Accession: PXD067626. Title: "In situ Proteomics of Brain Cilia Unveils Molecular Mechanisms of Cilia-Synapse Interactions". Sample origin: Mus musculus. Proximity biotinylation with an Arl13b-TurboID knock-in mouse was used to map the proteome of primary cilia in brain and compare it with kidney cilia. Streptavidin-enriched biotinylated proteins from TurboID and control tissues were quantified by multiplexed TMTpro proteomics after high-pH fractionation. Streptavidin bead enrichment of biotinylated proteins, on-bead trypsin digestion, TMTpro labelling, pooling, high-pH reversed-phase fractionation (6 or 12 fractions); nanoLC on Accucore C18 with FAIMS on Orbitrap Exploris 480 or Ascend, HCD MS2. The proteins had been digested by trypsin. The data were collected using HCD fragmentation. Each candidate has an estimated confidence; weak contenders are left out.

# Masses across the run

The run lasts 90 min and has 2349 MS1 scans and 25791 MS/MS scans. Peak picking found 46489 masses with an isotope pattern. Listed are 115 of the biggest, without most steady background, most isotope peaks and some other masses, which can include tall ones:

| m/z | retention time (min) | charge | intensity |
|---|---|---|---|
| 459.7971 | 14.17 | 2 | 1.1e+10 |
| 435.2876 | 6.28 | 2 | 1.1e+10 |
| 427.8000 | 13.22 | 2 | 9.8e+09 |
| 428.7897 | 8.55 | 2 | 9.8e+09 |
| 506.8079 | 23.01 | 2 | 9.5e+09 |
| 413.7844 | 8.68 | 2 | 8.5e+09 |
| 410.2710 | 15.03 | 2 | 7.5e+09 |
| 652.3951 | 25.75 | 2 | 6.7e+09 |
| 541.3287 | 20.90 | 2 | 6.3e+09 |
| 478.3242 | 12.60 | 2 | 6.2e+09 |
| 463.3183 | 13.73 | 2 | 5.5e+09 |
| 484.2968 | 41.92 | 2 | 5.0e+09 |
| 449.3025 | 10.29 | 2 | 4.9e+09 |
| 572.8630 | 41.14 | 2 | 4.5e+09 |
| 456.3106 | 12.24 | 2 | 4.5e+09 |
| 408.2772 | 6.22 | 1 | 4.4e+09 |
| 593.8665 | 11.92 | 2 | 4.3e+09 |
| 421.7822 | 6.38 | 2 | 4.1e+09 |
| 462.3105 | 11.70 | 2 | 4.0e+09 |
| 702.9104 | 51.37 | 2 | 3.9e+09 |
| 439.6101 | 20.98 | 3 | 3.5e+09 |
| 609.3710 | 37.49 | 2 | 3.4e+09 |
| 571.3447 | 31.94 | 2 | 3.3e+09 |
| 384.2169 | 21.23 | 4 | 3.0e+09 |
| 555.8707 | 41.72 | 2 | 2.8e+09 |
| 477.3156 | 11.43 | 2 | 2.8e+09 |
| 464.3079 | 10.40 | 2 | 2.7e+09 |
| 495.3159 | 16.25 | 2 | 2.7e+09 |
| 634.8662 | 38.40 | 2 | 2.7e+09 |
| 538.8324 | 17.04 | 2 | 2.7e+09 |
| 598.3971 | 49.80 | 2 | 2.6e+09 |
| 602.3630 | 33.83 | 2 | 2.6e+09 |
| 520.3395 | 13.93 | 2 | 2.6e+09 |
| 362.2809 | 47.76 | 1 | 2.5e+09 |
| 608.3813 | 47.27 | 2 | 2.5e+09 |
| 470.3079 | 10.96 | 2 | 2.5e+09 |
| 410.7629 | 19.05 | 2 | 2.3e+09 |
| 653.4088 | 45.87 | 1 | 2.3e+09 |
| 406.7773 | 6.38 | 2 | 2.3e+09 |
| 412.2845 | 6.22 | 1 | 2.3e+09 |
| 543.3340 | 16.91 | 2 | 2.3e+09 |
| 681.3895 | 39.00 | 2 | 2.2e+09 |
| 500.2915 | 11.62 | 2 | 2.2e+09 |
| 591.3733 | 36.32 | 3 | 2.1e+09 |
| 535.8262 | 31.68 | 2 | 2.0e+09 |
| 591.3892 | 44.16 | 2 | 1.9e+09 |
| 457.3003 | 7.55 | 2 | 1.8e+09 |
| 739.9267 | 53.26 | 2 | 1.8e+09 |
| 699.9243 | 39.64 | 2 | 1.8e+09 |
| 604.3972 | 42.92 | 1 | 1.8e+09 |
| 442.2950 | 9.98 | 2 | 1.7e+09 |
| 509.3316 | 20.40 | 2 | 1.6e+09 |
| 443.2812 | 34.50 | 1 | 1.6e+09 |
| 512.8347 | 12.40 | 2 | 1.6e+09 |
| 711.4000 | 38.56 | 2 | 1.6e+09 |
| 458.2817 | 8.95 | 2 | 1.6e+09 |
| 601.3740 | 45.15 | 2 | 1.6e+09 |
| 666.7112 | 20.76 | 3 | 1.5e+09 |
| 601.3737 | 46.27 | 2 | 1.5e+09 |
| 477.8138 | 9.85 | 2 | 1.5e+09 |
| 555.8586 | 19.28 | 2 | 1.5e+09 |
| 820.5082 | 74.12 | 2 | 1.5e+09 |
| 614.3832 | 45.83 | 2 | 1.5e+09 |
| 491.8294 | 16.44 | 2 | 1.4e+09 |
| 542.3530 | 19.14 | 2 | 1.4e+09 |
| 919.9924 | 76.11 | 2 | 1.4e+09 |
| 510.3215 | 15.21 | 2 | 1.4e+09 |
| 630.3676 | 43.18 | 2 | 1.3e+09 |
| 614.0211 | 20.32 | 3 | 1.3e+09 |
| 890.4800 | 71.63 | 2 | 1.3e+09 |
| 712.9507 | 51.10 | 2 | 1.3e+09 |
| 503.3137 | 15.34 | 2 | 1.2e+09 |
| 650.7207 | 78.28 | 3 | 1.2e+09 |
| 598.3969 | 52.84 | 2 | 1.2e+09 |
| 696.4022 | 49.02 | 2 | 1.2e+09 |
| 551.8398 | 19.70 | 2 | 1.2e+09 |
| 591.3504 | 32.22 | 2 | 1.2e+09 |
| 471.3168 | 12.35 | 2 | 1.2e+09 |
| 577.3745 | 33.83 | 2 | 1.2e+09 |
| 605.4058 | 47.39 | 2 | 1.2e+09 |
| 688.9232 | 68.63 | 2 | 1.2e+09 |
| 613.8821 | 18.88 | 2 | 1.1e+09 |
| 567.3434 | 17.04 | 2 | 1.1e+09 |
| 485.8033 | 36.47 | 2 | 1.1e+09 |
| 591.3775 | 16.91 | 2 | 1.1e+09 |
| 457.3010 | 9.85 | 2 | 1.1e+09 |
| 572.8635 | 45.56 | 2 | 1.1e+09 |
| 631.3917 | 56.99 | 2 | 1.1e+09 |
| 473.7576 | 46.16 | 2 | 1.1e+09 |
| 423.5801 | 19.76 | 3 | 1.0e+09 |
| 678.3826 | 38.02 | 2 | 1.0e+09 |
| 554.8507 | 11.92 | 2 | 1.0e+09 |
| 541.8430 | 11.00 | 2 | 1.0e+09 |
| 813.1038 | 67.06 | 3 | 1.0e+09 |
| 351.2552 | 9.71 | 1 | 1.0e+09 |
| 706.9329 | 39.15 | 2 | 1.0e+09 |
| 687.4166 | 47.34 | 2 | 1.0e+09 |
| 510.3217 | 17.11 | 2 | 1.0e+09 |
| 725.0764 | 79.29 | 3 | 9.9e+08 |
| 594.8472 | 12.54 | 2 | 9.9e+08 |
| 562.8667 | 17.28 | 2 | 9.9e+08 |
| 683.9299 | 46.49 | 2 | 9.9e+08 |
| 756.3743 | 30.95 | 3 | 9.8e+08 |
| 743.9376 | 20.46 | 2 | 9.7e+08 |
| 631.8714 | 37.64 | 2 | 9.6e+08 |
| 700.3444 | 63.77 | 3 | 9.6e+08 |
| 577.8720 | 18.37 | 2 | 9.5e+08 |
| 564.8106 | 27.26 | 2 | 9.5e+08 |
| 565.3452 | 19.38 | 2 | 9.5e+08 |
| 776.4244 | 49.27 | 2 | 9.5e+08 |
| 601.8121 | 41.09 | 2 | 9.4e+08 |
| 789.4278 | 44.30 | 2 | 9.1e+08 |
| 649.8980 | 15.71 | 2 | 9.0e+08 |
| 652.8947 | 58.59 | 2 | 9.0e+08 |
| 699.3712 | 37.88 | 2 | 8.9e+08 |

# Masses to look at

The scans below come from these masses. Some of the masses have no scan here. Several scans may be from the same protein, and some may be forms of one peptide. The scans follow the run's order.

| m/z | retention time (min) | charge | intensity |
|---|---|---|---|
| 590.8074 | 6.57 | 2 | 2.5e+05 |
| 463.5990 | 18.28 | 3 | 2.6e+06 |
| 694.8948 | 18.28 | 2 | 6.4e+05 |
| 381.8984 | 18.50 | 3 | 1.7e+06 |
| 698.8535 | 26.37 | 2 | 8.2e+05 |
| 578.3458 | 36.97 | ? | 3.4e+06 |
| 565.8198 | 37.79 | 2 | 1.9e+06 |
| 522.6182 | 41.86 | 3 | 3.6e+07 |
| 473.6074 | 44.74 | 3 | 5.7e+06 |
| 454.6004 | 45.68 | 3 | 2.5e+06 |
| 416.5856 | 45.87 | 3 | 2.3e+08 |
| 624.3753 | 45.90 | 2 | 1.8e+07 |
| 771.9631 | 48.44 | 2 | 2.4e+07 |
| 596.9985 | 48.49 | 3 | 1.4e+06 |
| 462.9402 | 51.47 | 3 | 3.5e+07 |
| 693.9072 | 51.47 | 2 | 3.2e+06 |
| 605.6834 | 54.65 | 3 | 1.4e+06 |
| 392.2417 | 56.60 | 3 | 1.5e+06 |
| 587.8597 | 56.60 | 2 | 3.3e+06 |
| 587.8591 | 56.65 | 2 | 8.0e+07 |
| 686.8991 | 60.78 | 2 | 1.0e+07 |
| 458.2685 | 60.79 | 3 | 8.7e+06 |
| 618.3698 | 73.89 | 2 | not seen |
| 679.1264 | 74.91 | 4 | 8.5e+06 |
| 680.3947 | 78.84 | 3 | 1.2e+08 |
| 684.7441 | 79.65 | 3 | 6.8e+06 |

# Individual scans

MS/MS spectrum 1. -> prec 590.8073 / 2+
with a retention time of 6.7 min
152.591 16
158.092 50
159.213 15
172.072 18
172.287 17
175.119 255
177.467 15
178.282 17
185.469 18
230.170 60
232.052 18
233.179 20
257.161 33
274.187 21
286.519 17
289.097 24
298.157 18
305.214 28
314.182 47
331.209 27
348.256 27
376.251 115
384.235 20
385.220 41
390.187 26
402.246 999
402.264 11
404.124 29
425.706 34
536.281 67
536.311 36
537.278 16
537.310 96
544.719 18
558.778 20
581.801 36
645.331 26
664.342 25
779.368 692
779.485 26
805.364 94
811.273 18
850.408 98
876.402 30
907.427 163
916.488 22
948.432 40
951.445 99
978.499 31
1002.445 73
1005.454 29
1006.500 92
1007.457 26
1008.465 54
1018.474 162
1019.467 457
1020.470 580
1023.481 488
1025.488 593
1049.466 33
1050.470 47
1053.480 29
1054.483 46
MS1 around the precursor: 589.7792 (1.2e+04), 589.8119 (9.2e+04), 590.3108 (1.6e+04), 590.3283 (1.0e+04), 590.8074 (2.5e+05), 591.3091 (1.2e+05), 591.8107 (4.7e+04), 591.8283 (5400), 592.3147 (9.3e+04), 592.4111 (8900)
First choice: [TMTpro]-AC[Carbamidomethyl]QDAGVR
P(correct): 0.99
What each peak is:
mz,ion
402.246,y4
779.368,b4
175.119,y1
907.427,b6
376.251,b1
850.408,b5
805.364,y7
1006.500,b7
536.281,b2
158.092,y1-NH3
314.182,y3-NH3
385.220,y4-NH3
581.801,parent-H2O^2+
257.161,y2-NH3
978.499,a7
404.124,C[Carbamidomethyl]QD internal
305.214,intact tag
348.256,a1
331.209,y3
645.331,y6
664.342,b3
289.097,C[Carbamidomethyl]Q internal
274.187,y2
384.235,y4-H2O

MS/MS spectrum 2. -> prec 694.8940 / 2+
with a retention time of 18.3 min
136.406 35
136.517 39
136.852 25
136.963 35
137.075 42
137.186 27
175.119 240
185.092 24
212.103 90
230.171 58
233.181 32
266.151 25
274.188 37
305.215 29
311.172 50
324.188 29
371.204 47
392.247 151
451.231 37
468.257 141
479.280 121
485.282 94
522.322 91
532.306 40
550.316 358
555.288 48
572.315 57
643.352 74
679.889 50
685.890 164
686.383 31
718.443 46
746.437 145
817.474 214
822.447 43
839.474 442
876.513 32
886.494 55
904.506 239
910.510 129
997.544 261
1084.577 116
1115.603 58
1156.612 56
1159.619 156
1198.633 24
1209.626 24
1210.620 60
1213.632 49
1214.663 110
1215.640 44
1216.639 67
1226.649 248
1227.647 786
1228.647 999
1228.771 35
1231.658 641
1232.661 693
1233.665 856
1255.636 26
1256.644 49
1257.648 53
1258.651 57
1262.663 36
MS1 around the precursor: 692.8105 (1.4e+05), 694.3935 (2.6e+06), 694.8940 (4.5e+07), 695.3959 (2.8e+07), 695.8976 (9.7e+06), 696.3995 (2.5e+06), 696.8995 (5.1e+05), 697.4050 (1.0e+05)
First choice: [TMTpro]-SSAPVASPNVR
P(correct): 0.99
What each peak is:
mz,ion
839.474,y8
550.316,b3
997.544,y10
175.119,y1
904.506,b7
817.474,b6
685.890,parent-H2O^2+
392.247,b1
746.437,b5
468.257,y4-NH3
910.510,y9
479.280,b2
1214.663,b10
485.282,y4
522.322,a3
643.352,y6
1115.603,b9
572.315,y5
886.494,b7-H2O
311.172,PNV internal
555.288,y5-NH3
371.204,y3-NH3
718.443,a5
822.447,y8-NH3
532.306,b3-H2O
274.188,y2
876.513,a7
686.383,parent-NH3^2+
305.215,intact tag

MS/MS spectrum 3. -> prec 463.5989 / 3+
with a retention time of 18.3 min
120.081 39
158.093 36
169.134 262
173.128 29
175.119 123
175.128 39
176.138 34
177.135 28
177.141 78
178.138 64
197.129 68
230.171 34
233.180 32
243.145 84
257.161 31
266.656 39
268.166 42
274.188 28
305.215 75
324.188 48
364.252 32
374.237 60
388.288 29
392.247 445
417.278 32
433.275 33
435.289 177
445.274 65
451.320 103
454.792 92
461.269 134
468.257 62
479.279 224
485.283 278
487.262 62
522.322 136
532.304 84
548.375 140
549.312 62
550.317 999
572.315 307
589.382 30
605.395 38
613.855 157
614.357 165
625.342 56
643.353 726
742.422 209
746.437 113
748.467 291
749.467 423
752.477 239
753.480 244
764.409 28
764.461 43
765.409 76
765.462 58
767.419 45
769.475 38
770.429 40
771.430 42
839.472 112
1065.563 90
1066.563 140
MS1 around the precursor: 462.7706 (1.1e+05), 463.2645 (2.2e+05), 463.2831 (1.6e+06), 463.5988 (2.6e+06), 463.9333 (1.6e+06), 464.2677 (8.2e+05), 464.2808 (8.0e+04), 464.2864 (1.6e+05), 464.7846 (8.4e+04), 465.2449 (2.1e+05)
The same neutral mass as scan 2, in a different charge state and at about the same time. Shared peaks include scan 2's b3, b5, y1, y2, y4, y5, y6 and y8.
First choice: [TMTpro]-SSAPVASPNVR
P(correct): 0.99
What each peak is:
mz,ion
550.317,b3
643.353,y6
392.247,b1
572.315,y5
485.283,y4
169.134,PV-CO internal
479.279,b2
742.422,y7
522.322,a3
461.269,b2-H2O
175.119,y1
746.437,b5
839.472,y8
532.304,b3-H2O
243.145,y4^2+
305.215,intact tag
197.129,PV internal
468.257,y4-NH3
625.342,y6-H2O
268.166,APV internal
158.093,y1-NH3
364.252,a1
257.161,y2-NH3
274.188,y2

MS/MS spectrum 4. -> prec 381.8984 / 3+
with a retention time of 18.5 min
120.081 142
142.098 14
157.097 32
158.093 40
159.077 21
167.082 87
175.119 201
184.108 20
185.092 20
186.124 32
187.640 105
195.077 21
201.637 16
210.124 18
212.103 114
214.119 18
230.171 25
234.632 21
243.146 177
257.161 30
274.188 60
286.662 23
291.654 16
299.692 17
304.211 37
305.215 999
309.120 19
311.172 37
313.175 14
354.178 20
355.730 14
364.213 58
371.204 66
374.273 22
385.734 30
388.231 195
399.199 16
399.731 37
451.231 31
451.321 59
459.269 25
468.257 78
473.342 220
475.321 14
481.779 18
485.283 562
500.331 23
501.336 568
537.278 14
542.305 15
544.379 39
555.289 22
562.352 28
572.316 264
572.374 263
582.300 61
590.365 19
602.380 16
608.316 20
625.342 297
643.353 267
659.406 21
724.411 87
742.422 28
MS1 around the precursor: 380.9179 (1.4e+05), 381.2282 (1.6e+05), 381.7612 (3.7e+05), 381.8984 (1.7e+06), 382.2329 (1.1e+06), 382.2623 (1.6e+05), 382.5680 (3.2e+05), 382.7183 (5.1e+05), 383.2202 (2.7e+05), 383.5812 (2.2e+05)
Relative to scan 2, the neutral mass is about 245.10 Da lighter. Shared peaks include that scan's y1, y2, y4, y5 and y6. Shifted by that mass: scan 2's b5 to 501.336 (b2 here), b6 to 572.374 (b3 here), b7 to 659.406 (b4 here).
First choice: [TMTpro]-PVASPNVR
P(correct): 0.99
What each peak is:
mz,ion
305.215,intact tag
501.336,b2
485.283,y4
625.342,y6-H2O
643.353,y6
572.316,y5
572.374,b3
473.342,a2
175.119,y1
388.231,y3
243.146,y4^2+
212.103,PN internal
167.082,SP-H2O internal
724.411,y7-H2O
468.257,y4-NH3
371.204,y3-NH3
274.188,y2
158.093,y1-NH3
544.379,a3
311.172,PNV internal
157.097,SP-CO internal
186.124,NV-CO internal
257.161,y2-NH3
742.422,y7
286.662,y5^2+
374.273,a1
555.289,y5-NH3
659.406,b4
234.632,y4-NH3^2+
159.077,AS internal
185.092,SP internal
184.108,PN-CO internal
214.119,NV internal
313.175,y6-H2O^2+

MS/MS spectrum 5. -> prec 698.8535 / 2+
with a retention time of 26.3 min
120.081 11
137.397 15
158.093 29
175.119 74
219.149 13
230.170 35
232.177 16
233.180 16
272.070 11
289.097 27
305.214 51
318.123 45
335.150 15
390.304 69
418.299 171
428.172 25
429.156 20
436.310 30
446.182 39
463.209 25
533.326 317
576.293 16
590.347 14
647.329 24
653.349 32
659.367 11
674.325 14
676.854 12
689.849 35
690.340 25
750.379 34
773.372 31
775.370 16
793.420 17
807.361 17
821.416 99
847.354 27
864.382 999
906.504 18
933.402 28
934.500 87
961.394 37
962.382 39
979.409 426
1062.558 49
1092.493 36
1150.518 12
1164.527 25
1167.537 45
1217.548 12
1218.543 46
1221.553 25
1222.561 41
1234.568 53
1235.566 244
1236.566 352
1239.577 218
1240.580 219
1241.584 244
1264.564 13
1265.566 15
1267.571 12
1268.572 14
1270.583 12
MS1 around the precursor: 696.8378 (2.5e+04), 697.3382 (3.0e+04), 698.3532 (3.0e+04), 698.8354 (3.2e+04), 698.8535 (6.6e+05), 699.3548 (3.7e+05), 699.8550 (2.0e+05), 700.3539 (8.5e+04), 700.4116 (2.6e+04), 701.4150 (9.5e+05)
First choice: [TMTpro]-IN[Deamidated]GC[Carbamidomethyl]AIQC[Carbamidomethyl]R
P(correct): 0.99
What each peak is:
mz,ion
864.382,y7
979.409,y8
533.326,b2
418.299,b1
821.416,b5
934.500,b6
175.119,y1
390.304,a1
305.214,intact tag
1062.558,b7
318.123,y2-NH3
962.382,y8-NH3
446.182,y3-NH3
689.849,parent-H2O^2+
750.379,b4
158.093,y1-NH3
847.354,y7-NH3
289.097,QC[Carbamidomethyl] internal
463.209,y3
690.340,parent-NH3^2+
647.329,y5
906.504,a6
793.420,a5
807.361,y6
576.293,y4
335.150,y2
590.347,b3

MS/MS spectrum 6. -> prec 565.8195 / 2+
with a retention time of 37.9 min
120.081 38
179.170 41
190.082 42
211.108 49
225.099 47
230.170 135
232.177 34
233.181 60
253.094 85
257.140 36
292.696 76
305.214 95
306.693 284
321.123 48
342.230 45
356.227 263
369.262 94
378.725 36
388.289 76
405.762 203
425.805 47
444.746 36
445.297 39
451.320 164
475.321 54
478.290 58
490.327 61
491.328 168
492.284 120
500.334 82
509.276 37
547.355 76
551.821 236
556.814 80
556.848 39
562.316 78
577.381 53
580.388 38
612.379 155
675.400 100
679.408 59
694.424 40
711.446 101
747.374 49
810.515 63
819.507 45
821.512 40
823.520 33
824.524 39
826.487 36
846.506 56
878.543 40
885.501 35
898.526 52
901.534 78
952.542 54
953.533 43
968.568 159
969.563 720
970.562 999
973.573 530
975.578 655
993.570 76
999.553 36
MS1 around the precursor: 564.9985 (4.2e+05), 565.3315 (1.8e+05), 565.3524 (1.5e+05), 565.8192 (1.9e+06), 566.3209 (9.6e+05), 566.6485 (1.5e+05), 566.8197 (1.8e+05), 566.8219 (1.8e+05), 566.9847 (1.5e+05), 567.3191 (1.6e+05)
First choice: [TMTpro]-LGHVVMGN
P(correct): 0.50
What each peak is:
mz,ion
356.227,b4^2+
405.762,b5^2+
612.379,b3
711.446,b4
305.214,intact tag
556.814,parent-H2O^2+
810.515,b5
475.321,b2
321.123,y3
190.082,y2

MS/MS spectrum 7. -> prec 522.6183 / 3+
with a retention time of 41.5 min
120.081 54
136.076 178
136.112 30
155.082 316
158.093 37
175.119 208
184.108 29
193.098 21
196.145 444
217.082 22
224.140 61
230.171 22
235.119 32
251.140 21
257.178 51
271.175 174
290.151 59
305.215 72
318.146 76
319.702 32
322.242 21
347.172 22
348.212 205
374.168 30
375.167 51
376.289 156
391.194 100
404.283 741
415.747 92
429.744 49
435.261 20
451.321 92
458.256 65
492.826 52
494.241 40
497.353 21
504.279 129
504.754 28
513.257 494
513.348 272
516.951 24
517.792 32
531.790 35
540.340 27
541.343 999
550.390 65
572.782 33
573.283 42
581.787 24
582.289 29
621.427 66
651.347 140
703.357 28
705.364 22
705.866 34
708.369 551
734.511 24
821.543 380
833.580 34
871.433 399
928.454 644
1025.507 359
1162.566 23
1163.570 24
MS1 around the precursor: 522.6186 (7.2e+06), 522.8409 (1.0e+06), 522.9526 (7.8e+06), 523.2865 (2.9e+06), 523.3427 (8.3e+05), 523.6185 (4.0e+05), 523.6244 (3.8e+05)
First choice: [TMTpro]-VHPGYGFLSER
P(correct): 0.99
What each peak is:
mz,ion
541.343,b2
404.283,b1
928.454,y8
708.369,y6
513.257,y9^2+
871.433,y7
1025.507,y9
155.082,PG internal
513.348,a2
175.119,y1
348.212,b4^2+
136.076,imm. Y
271.175,b2^2+
376.289,a1
651.347,y5
504.279,y4
391.194,y3
318.146,PGY internal
305.215,intact tag
458.256,b6^2+
120.081,imm. F
375.167,PGYG internal
429.744,b5^2+
573.283,y10-H2O^2+ M+1
158.093,y1-NH3
531.790,b7^2+
572.782,y10-H2O^2+
319.702,b3^2+
235.119,HP internal
374.168,y3-NH3
582.289,y10^2+ M+1
1163.570,y10 M+1
581.787,y10^2+
1162.566,y10
217.082,SE internal

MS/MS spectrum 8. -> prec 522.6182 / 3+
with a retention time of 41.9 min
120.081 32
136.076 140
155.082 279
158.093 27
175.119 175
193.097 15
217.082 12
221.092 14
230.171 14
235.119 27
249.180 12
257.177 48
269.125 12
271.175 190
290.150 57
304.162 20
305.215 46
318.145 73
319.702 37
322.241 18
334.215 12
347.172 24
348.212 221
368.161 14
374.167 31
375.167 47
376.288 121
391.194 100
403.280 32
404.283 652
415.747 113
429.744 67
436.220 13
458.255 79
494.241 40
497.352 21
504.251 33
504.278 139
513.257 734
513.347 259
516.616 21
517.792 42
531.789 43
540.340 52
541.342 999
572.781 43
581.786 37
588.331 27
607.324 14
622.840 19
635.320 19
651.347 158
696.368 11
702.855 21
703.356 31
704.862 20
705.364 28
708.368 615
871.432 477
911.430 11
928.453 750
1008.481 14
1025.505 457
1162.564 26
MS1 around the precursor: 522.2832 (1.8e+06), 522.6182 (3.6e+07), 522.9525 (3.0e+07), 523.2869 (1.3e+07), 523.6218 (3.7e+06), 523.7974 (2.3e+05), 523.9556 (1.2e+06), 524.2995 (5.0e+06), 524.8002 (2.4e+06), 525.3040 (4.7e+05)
Same precursor as scan 7 and at about the same time. Shared peaks include scan 7's y5, y6, y7, y8, y9, y9^2+, y10 and y10^2+.
First choice: [TMTpro]-VHPGYGFLSER
P(correct): 0.99
What each peak is:
mz,ion
541.342,b2
928.453,y8
513.257,y9^2+
404.283,b1
708.368,y6
871.432,y7
1025.505,y9
155.082,PG internal
513.347,a2
348.212,b4^2+
271.175,b2^2+
175.119,y1
651.347,y5
136.076,imm. Y
504.278,y4
376.288,a1
391.194,y3
458.255,b6^2+
318.145,PGY internal
429.744,b5^2+
375.167,PGYG internal
305.215,intact tag
572.781,y10-H2O^2+
531.789,b7^2+
581.786,y10^2+
319.702,b3^2+
504.251,y9-H2O^2+
120.081,imm. F
374.167,y3-NH3
588.331,b8^2+
235.119,HP internal
158.093,y1-NH3
1162.564,y10
516.616,parent-H2O^3+
304.162,y2
622.840,b9-H2O^2+
635.320,PGYGFL internal
193.097,GY-CO internal
221.092,GY internal
368.161,YGF internal
1008.481,y9-NH3
436.220,y7^2+
217.082,SE internal
696.368,b10^2+
911.430,y8-NH3

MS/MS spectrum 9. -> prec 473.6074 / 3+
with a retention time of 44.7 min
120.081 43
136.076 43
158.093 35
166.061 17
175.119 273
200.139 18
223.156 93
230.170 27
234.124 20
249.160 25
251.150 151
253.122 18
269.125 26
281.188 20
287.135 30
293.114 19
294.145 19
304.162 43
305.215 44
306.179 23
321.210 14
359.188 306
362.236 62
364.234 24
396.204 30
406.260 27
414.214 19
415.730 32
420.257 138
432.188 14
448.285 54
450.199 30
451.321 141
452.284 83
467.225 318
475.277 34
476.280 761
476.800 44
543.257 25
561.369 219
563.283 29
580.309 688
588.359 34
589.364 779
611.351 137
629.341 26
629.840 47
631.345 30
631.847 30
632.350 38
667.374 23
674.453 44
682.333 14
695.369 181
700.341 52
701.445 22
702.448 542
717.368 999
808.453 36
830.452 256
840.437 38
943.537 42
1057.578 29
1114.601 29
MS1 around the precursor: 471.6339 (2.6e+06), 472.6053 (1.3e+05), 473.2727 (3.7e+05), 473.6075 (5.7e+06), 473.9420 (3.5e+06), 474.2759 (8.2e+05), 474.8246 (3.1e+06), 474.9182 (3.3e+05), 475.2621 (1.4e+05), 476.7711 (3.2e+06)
First choice: [TMTpro]-GNILHLYER
P(correct): 0.99
What each peak is:
mz,ion
717.368,y5
589.364,b3
476.280,b2
580.309,y4
702.448,b4
467.225,y3
359.188,y5^2+
175.119,y1
830.452,y6
561.369,a3
251.150,LH internal
420.257,b5^2+
223.156,LH-CO internal
362.236,b1
448.285,a2
700.341,y5-NH3
476.800,b6^2+
305.215,intact tag
674.453,a4
136.076,imm. Y
304.162,y2
943.537,y7
158.093,y1-NH3
415.730,y6^2+
450.199,y3-NH3
287.135,y2-NH3
1057.578,y8
563.283,y4-NH3
543.257,HLYE internal
364.234,ILH internal
414.214,HLY internal
293.114,YE internal

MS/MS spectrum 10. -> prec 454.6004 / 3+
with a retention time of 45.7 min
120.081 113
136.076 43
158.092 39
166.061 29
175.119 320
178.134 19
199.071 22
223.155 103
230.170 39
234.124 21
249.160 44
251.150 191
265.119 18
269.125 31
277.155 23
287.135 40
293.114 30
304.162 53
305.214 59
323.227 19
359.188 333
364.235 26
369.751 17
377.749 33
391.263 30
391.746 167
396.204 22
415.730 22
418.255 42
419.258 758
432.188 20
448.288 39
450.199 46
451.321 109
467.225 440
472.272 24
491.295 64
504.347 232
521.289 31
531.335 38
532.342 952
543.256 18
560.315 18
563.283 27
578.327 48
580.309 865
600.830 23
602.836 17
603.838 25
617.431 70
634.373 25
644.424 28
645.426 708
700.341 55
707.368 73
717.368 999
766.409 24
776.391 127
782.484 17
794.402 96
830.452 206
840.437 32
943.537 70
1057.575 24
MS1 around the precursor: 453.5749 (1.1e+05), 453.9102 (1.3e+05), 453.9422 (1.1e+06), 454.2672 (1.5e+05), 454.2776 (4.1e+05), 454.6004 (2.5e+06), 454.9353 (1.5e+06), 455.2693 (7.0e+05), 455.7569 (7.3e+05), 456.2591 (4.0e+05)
Against scan 9, the neutral mass is about 57.02 Da lighter. Recurring here: that scan's y2, y3, y4, y5, y5^2+, y6, y6^2+ and y7. Moved by the same mass, divided by the ion's charge: scan 9's b2 to 419.258 (b1 here), b3 to 532.342 (b2 here), b4 to 645.426 (b3 here), b5^2+ to 391.746 (b4^2+ here), b6^2+ to 448.288 (b5^2+ here).
First choice: [TMTpro]-NILHLYER
P(correct): 0.99
What each peak is:
mz,ion
717.368,y5
532.342,b2
580.309,y4
419.258,b1
645.426,b3
467.225,y3
359.188,y5^2+
175.119,y1
504.347,a2
830.452,y6
251.150,LH internal
391.746,b4^2+
223.155,LH-CO internal
943.537,y7
617.431,a3
305.214,intact tag
700.341,y5-NH3
304.162,y2
450.199,y3-NH3
249.160,LY-CO internal
136.076,imm. Y
287.135,y2-NH3
158.092,y1-NH3
448.288,b5^2+
293.114,YE internal
391.263,a1
563.283,y4-NH3
364.235,ILH internal
472.272,y7^2+
277.155,LY internal
415.730,y6^2+
265.119,YE-CO internal
543.256,HLYE internal
782.484,b4

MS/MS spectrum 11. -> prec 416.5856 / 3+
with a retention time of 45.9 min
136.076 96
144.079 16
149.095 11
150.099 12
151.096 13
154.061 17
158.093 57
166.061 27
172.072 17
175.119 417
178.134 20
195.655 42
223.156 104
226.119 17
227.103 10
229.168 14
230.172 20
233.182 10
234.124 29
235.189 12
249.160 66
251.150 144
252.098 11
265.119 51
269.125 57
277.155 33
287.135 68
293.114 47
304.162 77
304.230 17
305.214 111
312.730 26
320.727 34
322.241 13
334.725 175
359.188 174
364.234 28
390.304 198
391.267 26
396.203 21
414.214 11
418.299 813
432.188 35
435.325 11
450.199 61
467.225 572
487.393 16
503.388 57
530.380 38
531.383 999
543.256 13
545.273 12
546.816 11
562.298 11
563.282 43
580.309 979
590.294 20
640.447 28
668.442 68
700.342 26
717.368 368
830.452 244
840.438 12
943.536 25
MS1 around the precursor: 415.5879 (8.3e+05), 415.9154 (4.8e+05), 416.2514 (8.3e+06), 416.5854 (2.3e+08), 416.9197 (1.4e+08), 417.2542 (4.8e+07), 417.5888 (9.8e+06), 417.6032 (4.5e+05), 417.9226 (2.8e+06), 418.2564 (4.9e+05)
Compared with scan 10, this peptide measures about 114.04 Da lighter. The peaks in common include scan 10's y1, y2, y3, y4, y5, y5^2+ and y6. Moved by the same mass, divided by the ion's charge: that scan's b2 to 418.299 (b1 here), b3 to 531.383 (b2 here), b4 to 668.442 (b3 here), b4^2+ to 334.725 (b3^2+ here), b5^2+ to 391.267 (b4^2+ here).
First choice: [TMTpro]-ILHLYER
P(correct): 0.99
What each peak is:
mz,ion
531.383,b2
580.309,y4
418.299,b1
467.225,y3
175.119,y1
717.368,y5
830.452,y6
390.304,a1
334.725,b3^2+
359.188,y5^2+
251.150,LH internal
305.214,intact tag
223.156,LH-CO internal
136.076,imm. Y
304.162,y2
287.135,y2-NH3
668.442,b3
249.160,LY-CO internal
450.199,y3-NH3
503.388,a2
158.093,y1-NH3
265.119,YE-CO internal
293.114,YE internal
563.282,y4-NH3
277.155,LY internal
640.447,a3
364.234,LHL internal
700.342,y5-NH3
391.267,b4^2+
543.256,HLYE internal
414.214,HLY internal
562.298,y4-H2O

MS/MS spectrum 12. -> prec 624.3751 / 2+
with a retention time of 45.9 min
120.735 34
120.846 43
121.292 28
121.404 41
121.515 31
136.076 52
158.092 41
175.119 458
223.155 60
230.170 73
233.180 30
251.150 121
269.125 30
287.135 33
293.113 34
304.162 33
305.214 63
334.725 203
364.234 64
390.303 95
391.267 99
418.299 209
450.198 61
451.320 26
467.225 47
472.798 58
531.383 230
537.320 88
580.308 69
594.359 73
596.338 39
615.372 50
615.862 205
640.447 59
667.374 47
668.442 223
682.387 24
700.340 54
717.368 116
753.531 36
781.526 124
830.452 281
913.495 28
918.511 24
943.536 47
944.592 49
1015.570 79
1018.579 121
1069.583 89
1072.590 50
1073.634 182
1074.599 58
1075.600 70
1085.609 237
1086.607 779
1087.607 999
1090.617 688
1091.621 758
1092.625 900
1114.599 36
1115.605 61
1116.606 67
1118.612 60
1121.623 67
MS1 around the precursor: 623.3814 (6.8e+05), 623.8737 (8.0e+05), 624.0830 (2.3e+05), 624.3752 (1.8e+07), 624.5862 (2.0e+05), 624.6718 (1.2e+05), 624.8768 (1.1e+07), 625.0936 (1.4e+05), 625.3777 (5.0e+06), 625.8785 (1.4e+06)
Same neutral mass as scan 11, in a different charge state and at about the same time. Shared peaks include that scan's b3, b4^2+, y1, y2, y3, y4, y5 and y6.
First choice: [TMTpro]-ILHLYER
P(correct): 0.99
What each peak is:
mz,ion
175.119,y1
830.452,y6
531.383,b2
668.442,b3
418.299,b1
615.862,parent-NH3^2+
1073.634,b6
781.526,b4
717.368,y5
391.267,b4^2+
390.303,a1
537.320,b6^2+
580.308,y4
364.234,LHL internal
305.214,intact tag
450.198,y3-NH3
640.447,a3
472.798,b5^2+
700.340,y5-NH3
136.076,imm. Y
615.372,parent-H2O^2+
944.592,b5
467.225,y3
158.092,y1-NH3
753.531,a4
304.162,y2
287.135,y2-NH3

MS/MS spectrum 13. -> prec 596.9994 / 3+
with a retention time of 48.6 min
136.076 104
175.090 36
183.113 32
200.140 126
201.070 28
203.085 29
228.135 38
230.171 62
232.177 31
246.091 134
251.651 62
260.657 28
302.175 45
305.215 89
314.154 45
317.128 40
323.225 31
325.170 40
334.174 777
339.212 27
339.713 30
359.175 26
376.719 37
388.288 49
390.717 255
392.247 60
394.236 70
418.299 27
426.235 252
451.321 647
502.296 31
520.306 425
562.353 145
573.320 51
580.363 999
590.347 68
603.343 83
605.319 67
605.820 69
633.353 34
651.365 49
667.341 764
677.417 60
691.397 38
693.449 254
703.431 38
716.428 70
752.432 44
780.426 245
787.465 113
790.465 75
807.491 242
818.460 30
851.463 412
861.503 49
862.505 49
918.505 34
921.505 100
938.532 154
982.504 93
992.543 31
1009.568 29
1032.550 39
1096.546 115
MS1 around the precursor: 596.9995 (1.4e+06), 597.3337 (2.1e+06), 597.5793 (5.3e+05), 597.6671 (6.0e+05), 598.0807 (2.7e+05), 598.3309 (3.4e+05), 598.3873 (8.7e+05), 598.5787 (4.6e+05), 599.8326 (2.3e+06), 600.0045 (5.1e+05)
First choice: [TMTpro]-SQM[Oxidation]LAMNIEK[TMTpro]
P(correct): 0.99
What each peak is:
mz,ion
580.363,y2
667.341,b3
451.321,y1
520.306,b2
851.463,b5
693.449,y3
780.426,b4
807.491,y4
938.532,y5
562.353,y2-H2O
246.091,MN internal
200.140,NI-CO internal
1096.546,b7
787.465,b5-CH4SO
921.505,y5-NH3
982.504,b6
305.215,intact tag
603.343,b3-CH4SO
790.465,y4-NH3
716.428,b4-CH4SO
392.247,b1
752.432,a4
317.128,AMN internal
1032.550,b7-CH4SO
228.135,NI internal
175.090,AM-CO internal
918.505,b6-CH4SO
992.543,y6-NH3
502.296,b2-H2O
203.085,AM internal
1009.568,y6
359.175,MNI internal

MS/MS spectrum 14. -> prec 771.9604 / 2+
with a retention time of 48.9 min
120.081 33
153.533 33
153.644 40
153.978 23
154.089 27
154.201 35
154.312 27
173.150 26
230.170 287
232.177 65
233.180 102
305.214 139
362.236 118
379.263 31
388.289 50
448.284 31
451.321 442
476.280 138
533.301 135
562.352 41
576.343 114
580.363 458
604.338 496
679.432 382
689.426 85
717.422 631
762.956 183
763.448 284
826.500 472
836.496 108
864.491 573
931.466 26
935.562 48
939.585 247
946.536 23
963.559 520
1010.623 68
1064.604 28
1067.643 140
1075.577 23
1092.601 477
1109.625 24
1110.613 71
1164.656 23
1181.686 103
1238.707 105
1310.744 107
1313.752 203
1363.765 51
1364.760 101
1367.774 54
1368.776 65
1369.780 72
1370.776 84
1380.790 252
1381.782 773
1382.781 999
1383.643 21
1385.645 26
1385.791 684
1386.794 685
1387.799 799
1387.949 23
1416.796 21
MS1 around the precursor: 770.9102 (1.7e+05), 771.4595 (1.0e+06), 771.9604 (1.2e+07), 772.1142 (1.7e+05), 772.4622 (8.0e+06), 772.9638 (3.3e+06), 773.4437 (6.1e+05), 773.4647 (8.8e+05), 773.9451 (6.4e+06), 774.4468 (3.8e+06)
First choice: [TMTpro]-GNGALFVEK[TMTpro]
P(correct): 0.99
What each peak is:
mz,ion
717.422,b5
864.491,b6
963.559,b7
604.338,b4
1092.601,b8
826.500,y4
580.363,y2
451.321,y1
679.432,y3
763.448,parent-NH3^2+
939.585,y5
762.956,parent-H2O^2+
1067.643,y7
305.214,intact tag
476.280,b2
533.301,b3
362.236,b1
576.343,a4
836.496,a6
1181.686,y8
689.426,a5
1010.623,y6
935.562,a7
562.352,y2-H2O
120.081,imm. F
448.284,a2
1064.604,a8
1164.656,y8-NH3
946.536,b7-NH3
1075.577,b8-NH3

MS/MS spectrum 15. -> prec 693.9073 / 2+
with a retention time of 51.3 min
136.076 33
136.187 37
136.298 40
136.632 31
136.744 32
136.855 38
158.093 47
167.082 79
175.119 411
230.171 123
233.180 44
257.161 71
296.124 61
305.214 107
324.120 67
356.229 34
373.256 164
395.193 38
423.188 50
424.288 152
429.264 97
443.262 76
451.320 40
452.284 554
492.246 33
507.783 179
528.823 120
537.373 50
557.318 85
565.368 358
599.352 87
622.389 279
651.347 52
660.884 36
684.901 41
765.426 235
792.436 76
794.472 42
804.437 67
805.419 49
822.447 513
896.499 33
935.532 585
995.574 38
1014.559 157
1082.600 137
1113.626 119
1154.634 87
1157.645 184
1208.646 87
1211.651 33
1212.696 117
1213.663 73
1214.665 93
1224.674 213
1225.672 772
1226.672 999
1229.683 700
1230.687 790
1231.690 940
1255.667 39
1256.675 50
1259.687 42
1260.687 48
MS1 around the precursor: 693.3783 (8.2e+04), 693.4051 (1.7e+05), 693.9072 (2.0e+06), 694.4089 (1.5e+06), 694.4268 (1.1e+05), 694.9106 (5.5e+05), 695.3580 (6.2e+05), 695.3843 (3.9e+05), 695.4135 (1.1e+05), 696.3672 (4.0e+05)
First choice: [TMTpro]-FIGPS[Dehydrated]PEVVR
P(correct): 0.90
What each peak is:
mz,ion
935.532,y9
452.284,b1
822.447,y8
175.119,y1
565.368,b2
622.389,b3
765.426,y7
373.256,y3
1014.559,b7
424.288,a1
1113.626,b8
1212.696,b9
305.214,intact tag
599.352,y5
257.161,y2-NH3
804.437,y8-H2O
296.124,S[Dehydrated]PE internal
651.347,y6-NH3
537.373,a2
805.419,y8-NH3
158.093,y1-NH3
684.901,parent-H2O^2+
395.193,S[Dehydrated]PEV internal
356.229,y3-NH3
492.246,PS[Dehydrated]PEV internal

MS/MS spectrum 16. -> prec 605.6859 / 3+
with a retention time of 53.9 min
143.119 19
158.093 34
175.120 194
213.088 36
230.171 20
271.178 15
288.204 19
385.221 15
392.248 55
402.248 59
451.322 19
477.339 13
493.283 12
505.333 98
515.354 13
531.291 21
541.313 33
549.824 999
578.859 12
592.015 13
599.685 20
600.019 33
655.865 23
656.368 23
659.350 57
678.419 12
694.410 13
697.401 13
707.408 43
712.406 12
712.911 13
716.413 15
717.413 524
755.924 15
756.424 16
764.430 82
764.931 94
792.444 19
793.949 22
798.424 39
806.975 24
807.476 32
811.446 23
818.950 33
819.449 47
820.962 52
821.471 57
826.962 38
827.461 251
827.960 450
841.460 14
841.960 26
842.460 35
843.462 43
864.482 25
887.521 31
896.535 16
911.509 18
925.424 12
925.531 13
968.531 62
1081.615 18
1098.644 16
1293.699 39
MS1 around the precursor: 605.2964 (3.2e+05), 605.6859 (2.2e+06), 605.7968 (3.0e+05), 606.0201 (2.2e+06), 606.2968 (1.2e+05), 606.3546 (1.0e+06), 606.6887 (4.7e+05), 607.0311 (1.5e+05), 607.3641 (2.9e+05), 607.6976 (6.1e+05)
First choice: [TMTpro]-SLPDLGLRQENIR
P(correct): 0.99
What each peak is:
mz,ion
549.824,y9^2+
717.413,b4
175.120,y1
505.333,b2
764.931,b11^2+ M+1
764.430,b11^2+
968.531,y8-NH3
402.248,y3
659.350,y5
392.248,b1
707.408,b10^2+
1293.699,y11-NH3
798.424,y6-NH3
213.088,PD internal
158.093,y1-NH3
541.313,y9-NH3^2+
600.019,parent-H2O^3+ M+1
887.521,b6
656.368,y11^2+ M+1
655.865,y11^2+
531.291,y4
599.685,parent-H2O^3+
288.204,y2
911.509,y7-NH3
1081.615,y9-NH3
1098.644,y9
271.178,y2-NH3
385.221,y3-NH3
712.911,y12^2+ M+1
477.339,a2
578.859,b8^2+
493.283,y8^2+
712.406,y12^2+

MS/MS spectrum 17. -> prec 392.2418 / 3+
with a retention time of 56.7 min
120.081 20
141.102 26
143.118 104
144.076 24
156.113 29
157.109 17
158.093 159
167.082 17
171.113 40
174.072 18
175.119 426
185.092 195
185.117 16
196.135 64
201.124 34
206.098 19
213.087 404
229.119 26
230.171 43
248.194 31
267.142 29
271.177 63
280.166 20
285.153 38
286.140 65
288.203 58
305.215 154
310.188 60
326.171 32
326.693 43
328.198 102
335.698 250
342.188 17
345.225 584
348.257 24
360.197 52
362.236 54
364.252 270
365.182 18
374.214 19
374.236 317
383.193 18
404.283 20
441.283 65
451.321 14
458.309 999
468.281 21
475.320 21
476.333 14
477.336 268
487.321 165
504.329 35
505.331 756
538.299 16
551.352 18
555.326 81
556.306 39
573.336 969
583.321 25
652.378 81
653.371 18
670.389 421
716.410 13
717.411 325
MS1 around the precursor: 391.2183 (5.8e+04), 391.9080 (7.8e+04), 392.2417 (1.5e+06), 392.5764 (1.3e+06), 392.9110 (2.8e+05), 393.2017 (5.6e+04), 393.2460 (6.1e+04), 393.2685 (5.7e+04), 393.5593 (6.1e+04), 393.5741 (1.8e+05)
Relative to scan 16, this peptide measures about 640.33 Da lighter. Recurring here: that scan's b2, b4, y1 and y2. Shifted by that mass, divided by the ion's charge: scan 16's y9 to 458.309 (y4 here), y11^2+ to 335.698 (y6^2+ here).
First choice: [TMTpro]-SLPDLGLR
P(correct): 0.99
What each peak is:
mz,ion
458.309,y4
573.336,y5
505.331,b2
345.225,y3
175.119,y1
670.389,y6
213.087,PD internal
717.411,b4
364.252,a1
477.336,a2
335.698,y6^2+
185.092,PD-CO internal
487.321,b2-H2O
158.093,y1-NH3
305.215,intact tag
143.118,LG-CO internal
328.198,y3-NH3
652.378,y6-H2O
555.326,y5-H2O
441.283,y4-NH3
286.140,DLG internal
271.177,y2-NH3
288.203,y2
326.693,y6-H2O^2+
171.113,LG internal
556.306,y5-NH3
201.124,DL-CO internal
326.171,LPD internal
229.119,DL internal
383.193,PDLG internal
157.109,y1-H2O

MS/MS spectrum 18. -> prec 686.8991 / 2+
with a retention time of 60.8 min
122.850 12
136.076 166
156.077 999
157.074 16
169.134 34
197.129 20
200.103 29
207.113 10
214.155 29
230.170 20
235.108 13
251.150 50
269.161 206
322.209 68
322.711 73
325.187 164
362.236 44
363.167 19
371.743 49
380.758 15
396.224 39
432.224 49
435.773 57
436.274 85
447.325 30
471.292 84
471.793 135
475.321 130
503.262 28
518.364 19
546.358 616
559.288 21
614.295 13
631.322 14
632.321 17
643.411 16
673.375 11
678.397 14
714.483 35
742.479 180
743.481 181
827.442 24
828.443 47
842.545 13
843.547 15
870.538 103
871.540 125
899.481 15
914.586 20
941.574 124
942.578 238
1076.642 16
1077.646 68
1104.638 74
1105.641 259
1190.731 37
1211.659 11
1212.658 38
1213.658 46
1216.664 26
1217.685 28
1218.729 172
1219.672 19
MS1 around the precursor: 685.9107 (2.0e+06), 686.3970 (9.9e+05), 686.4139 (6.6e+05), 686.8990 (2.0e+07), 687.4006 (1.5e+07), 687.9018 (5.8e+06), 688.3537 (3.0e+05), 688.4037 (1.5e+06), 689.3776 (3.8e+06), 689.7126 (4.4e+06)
First choice: [TMTpro]-GLAPVQAYLH
P(correct): 0.99
What each peak is:
mz,ion
156.077,y1
546.358,b3
269.161,y2
742.479,b5
136.076,imm. Y
325.187,PVQ internal
475.321,b2
941.574,b7
870.538,b6
1104.638,b8
251.150,y2-H2O
432.224,y3
362.236,b1
396.224,APVQ internal
714.483,a5
169.134,PV-CO internal
447.325,a2
200.103,QA internal
503.262,y4
827.442,y7
559.288,PVQAY internal
197.129,PV internal
363.167,QAY internal
518.364,a3
1076.642,a8
643.411,b4
631.322,y5
614.295,y5-NH3
235.108,AY internal
842.545,a6
207.113,AY-CO internal

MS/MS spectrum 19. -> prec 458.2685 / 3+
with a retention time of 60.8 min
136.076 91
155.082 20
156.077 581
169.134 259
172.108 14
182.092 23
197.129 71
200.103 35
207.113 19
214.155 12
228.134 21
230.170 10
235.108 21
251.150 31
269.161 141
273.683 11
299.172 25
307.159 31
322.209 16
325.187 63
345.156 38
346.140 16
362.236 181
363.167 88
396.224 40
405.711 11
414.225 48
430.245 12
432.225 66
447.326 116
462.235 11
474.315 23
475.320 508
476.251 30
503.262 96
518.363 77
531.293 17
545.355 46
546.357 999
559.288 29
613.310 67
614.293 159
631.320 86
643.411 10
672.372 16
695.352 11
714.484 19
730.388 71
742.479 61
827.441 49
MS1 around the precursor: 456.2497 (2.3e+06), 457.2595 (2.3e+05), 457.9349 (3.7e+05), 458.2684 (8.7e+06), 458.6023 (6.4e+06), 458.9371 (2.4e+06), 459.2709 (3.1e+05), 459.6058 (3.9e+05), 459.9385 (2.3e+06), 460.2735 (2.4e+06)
Same neutral mass as scan 18, at another charge and at about the same time. Shared peaks include scan 18's b4, b5, y1, y2, y3, y4, y5 and y7.
First choice: [TMTpro]-GLAPVQAYLH
P(correct): 0.99
What each peak is:
mz,ion
546.357,b3
156.077,y1
475.320,b2
169.134,PV-CO internal
362.236,b1
614.293,y5-NH3
269.161,y2
447.326,a2
503.262,y4
136.076,imm. Y
363.167,QAY internal
631.320,y5
518.363,a3
730.388,y6
197.129,PV internal
432.225,y3
325.187,PVQ internal
742.479,b5
827.441,y7
414.225,y7^2+
396.224,APVQ internal
200.103,QA internal
251.150,y2-H2O
476.251,QAYL internal
559.288,PVQAY internal
299.172,VQA internal
235.108,AY internal
228.134,VQ internal
207.113,AY-CO internal
714.484,a5
672.372,PVQAYL internal
172.108,QA-CO internal
462.235,VQAY internal
405.711,y7-NH3^2+
643.411,b4

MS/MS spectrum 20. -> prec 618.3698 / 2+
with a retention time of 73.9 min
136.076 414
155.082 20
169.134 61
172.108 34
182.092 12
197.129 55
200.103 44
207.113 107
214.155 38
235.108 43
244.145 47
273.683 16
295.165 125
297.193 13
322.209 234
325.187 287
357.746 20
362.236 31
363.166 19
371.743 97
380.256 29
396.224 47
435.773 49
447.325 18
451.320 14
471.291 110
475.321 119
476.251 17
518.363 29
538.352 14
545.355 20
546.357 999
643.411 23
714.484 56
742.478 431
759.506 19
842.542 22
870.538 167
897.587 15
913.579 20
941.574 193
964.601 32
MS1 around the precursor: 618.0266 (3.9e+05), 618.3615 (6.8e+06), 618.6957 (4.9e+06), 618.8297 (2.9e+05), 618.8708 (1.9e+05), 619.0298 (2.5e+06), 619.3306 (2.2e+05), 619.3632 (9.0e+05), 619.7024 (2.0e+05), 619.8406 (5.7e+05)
Against scan 18, the neutral mass is about 137.06 Da lighter. Shared peaks include scan 18's b1, b2, b3, b4, b5, b6 and b7. Moved by the same mass: that scan's y3 to 295.165 (y2 here).
First choice: [TMTpro]-GLAPVQAYL
P(correct): 0.99
What each peak is:
mz,ion
546.357,b3
742.478,b5
136.076,imm. Y
325.187,PVQ internal
941.574,b7
870.538,b6
295.165,y2
475.321,b2
207.113,AY-CO internal
169.134,PV-CO internal
714.484,a5
197.129,PV internal
396.224,APVQ internal
200.103,QA internal
235.108,AY internal
172.108,QA-CO internal
362.236,b1
518.363,a3
643.411,b4
842.542,a6
913.579,a7
363.166,QAY internal
447.325,a2
476.251,y4-H2O

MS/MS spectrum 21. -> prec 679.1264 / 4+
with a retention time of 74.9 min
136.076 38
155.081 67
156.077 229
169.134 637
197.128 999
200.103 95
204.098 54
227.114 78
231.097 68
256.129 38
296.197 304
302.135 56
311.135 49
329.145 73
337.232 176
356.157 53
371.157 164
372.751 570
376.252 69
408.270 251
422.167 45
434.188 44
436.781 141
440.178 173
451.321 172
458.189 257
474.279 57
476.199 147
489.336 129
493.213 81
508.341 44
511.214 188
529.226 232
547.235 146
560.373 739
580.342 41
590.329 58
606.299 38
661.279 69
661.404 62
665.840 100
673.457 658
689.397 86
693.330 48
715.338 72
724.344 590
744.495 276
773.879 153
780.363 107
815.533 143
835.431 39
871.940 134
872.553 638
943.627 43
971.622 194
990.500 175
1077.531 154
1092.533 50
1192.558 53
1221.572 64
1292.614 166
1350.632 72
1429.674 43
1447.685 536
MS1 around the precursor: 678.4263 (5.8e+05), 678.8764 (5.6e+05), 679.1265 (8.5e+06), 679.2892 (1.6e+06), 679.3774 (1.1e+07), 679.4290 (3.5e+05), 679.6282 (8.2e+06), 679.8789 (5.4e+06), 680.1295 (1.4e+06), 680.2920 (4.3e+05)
First choice: [TMTpro]-AIAIAAGVPVVPGTDSPISSLHEAH
P(correct): 0.99
What each peak is:
mz,ion
197.128,VP internal
560.373,b3
673.457,b4
872.553,b7
169.134,VP-CO internal
724.344,y14^2+
1447.685,y14
296.197,VPV internal
744.495,b5
458.189,PGTDS internal
156.077,y1
971.622,b8
990.500,y9
371.157,PGTD internal
1077.531,y10
773.879,y15^2+
815.533,b6
871.940,y17^2+
489.336,b2
780.363,y7
200.103,AAG internal
493.213,y4
227.114,y2
1350.632,y13
715.338,y14-H2O^2+
376.252,b1
155.081,PG internal
356.157,y3
1192.558,y11
693.330,y6
943.627,a8
1429.674,y14-H2O
606.299,y5
256.129,PGT internal

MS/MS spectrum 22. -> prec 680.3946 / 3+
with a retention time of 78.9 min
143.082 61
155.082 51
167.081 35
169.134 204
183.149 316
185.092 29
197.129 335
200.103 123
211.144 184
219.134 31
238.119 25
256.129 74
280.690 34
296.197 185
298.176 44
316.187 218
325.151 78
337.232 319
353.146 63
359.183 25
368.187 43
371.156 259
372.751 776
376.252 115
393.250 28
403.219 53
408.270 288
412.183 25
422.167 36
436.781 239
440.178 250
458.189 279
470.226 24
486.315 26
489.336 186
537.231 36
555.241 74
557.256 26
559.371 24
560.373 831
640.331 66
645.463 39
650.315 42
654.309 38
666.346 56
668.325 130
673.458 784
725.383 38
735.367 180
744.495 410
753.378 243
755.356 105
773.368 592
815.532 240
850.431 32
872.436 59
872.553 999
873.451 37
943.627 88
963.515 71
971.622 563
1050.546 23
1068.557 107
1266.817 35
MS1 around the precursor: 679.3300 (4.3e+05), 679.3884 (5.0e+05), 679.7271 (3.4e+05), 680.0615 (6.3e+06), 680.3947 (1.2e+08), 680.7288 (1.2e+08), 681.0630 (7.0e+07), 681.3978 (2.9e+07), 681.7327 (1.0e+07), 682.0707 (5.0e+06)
Against scan 21, this peptide measures about 674.31 Da lighter. The peaks in common include scan 21's b1, b2, b3, b4, b5, b6, b7 and b8. Moved by the same mass: scan 21's y9 to 316.187 (y3 here), y10 to 403.219 (y4 here), y14 to 773.368 (y8 here).
First choice: [TMTpro]-AIAIAAGVPVVPGTDSPIS
P(correct): 0.99
What each peak is:
mz,ion
872.553,b7
560.373,b3
673.458,b4
773.368,y8
971.622,b8
744.495,b5
197.129,VP internal
183.149,PI-CO internal
458.189,PGTDS internal
371.156,PGTD internal
815.532,b6
316.187,y3
169.134,VP-CO internal
489.336,b2
296.197,VPV internal
211.144,PI internal
200.103,AAG internal
376.252,b1
1068.557,y11
755.356,y8-H2O
943.627,a8
555.241,PGTDSP internal
256.129,PGT internal
143.082,AA internal
872.436,y9
403.219,y4
155.082,PG internal
298.176,y3-H2O
645.463,a4
1266.817,b11
167.081,SP-H2O internal
219.134,y2
185.092,SP internal
393.250,PVVP internal
238.119,PGT-H2O internal
1050.546,y11-H2O

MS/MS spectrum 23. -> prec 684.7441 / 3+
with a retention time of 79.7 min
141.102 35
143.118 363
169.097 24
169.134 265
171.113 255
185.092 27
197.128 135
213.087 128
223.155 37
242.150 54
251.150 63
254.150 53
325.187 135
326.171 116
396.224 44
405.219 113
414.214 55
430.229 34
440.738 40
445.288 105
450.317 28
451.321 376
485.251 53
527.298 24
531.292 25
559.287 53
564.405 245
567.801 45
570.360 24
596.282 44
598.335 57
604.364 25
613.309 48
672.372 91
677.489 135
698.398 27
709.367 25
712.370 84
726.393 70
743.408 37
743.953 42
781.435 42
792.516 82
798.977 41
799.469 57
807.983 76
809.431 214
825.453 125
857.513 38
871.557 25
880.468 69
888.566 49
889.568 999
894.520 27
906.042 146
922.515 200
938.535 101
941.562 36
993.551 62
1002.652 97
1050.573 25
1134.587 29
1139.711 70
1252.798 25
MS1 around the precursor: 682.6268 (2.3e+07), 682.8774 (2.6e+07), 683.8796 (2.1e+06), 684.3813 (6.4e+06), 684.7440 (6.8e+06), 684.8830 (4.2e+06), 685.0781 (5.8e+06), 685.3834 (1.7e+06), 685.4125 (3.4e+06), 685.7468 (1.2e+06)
First choice: GLAPVQAYLHIPDIIK[TMTpro]
P(correct): 0.99
What each peak is:
mz,ion
889.568,y5
451.321,y1
143.118,a2
169.134,PV-CO internal
171.113,b2
564.405,y2
906.042,y13^2+
325.187,PVQ internal
677.489,y3
197.128,PV internal
213.087,PD internal
326.171,IPD internal
445.288,y5^2+
1002.652,y6
672.372,PVQAYL internal
792.516,y4
807.983,y11^2+
1139.711,y7
251.150,LH internal
799.469,y11-NH3^2+
414.214,YLH internal
242.150,b3
559.287,PVQAY internal
485.251,AYLH internal
396.224,APVQ internal
743.953,y10^2+
798.977,y11-H2O^2+
857.513,y12^2+
223.155,LH-CO internal
941.562,y14^2+
141.102,AP-CO internal
185.092,PD-CO internal
1050.573,b10
1252.798,y8
871.557,y5-H2O
604.364,y13^3+
527.298,YLHI internal
169.097,AP internal
570.360,y7^2+

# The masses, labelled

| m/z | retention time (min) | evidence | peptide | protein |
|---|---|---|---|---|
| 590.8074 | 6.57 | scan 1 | [TMTpro]-AC[Carbamidomethyl]QDAGVR | Pc |
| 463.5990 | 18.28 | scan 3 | [TMTpro]-SSAPVASPNVR | Pc |
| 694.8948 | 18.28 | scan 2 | [TMTpro]-SSAPVASPNVR | Pc |
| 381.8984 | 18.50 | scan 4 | [TMTpro]-PVASPNVR | Pc |
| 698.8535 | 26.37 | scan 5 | [TMTpro]-IN[Deamidated]GC[Carbamidomethyl]AIQC[Carbamidomethyl]R | Pc |
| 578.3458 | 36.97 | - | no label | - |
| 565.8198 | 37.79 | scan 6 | [TMTpro]-LGHVVMGN (uncertain) | Eif3e, if the peptide is right |
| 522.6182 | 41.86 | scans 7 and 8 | [TMTpro]-VHPGYGFLSER | Pc |
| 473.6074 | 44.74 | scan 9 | [TMTpro]-GNILHLYER | Pc |
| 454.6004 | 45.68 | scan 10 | [TMTpro]-NILHLYER | Pc |
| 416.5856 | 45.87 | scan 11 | [TMTpro]-ILHLYER | Pc |
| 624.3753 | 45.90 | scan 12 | [TMTpro]-ILHLYER | Pc |
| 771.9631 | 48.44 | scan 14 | [TMTpro]-GNGALFVEK[TMTpro] | Pc |
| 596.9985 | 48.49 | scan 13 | [TMTpro]-SQM[Oxidation]LAMNIEK[TMTpro] | Eif3e |
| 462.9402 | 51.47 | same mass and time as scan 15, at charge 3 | [TMTpro]-FIGPS[Dehydrated]PEVVR | Pc |
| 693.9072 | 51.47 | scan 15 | [TMTpro]-FIGPS[Dehydrated]PEVVR | Pc |
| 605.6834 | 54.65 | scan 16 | [TMTpro]-SLPDLGLRQENIR | Pc |
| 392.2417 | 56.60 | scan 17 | [TMTpro]-SLPDLGLR | Pc |
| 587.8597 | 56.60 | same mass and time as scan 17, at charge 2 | [TMTpro]-SLPDLGLR | Pc |
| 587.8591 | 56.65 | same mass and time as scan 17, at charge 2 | [TMTpro]-SLPDLGLR | Pc |
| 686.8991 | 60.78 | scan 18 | [TMTpro]-GLAPVQAYLH | Pc |
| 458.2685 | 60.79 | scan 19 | [TMTpro]-GLAPVQAYLH | Pc |
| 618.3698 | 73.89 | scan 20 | [TMTpro]-GLAPVQAYL | Pc |
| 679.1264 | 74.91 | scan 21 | [TMTpro]-AIAIAAGVPVVPGTDSPISSLHEAH | Pc |
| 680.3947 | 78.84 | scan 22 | [TMTpro]-AIAIAAGVPVVPGTDSPIS | Pc |
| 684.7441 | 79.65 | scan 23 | GLAPVQAYLHIPDIIK[TMTpro] | Pc |

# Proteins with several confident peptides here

- Scans 1, 2, 3, 4, 5, 7, 8, 9, 10, 11, 12, 14, 15, 16, 17, 18, 19, 20, 21, 22 and 23: 17 peptides of Pyruvate carboxylase, mitochondrial (Pc, Q05920). These scans cover residues 20-30, 89-104, 114-124, 130-147, 157-181, 229-237, 255-263 and 356-377 of its 1178 residues.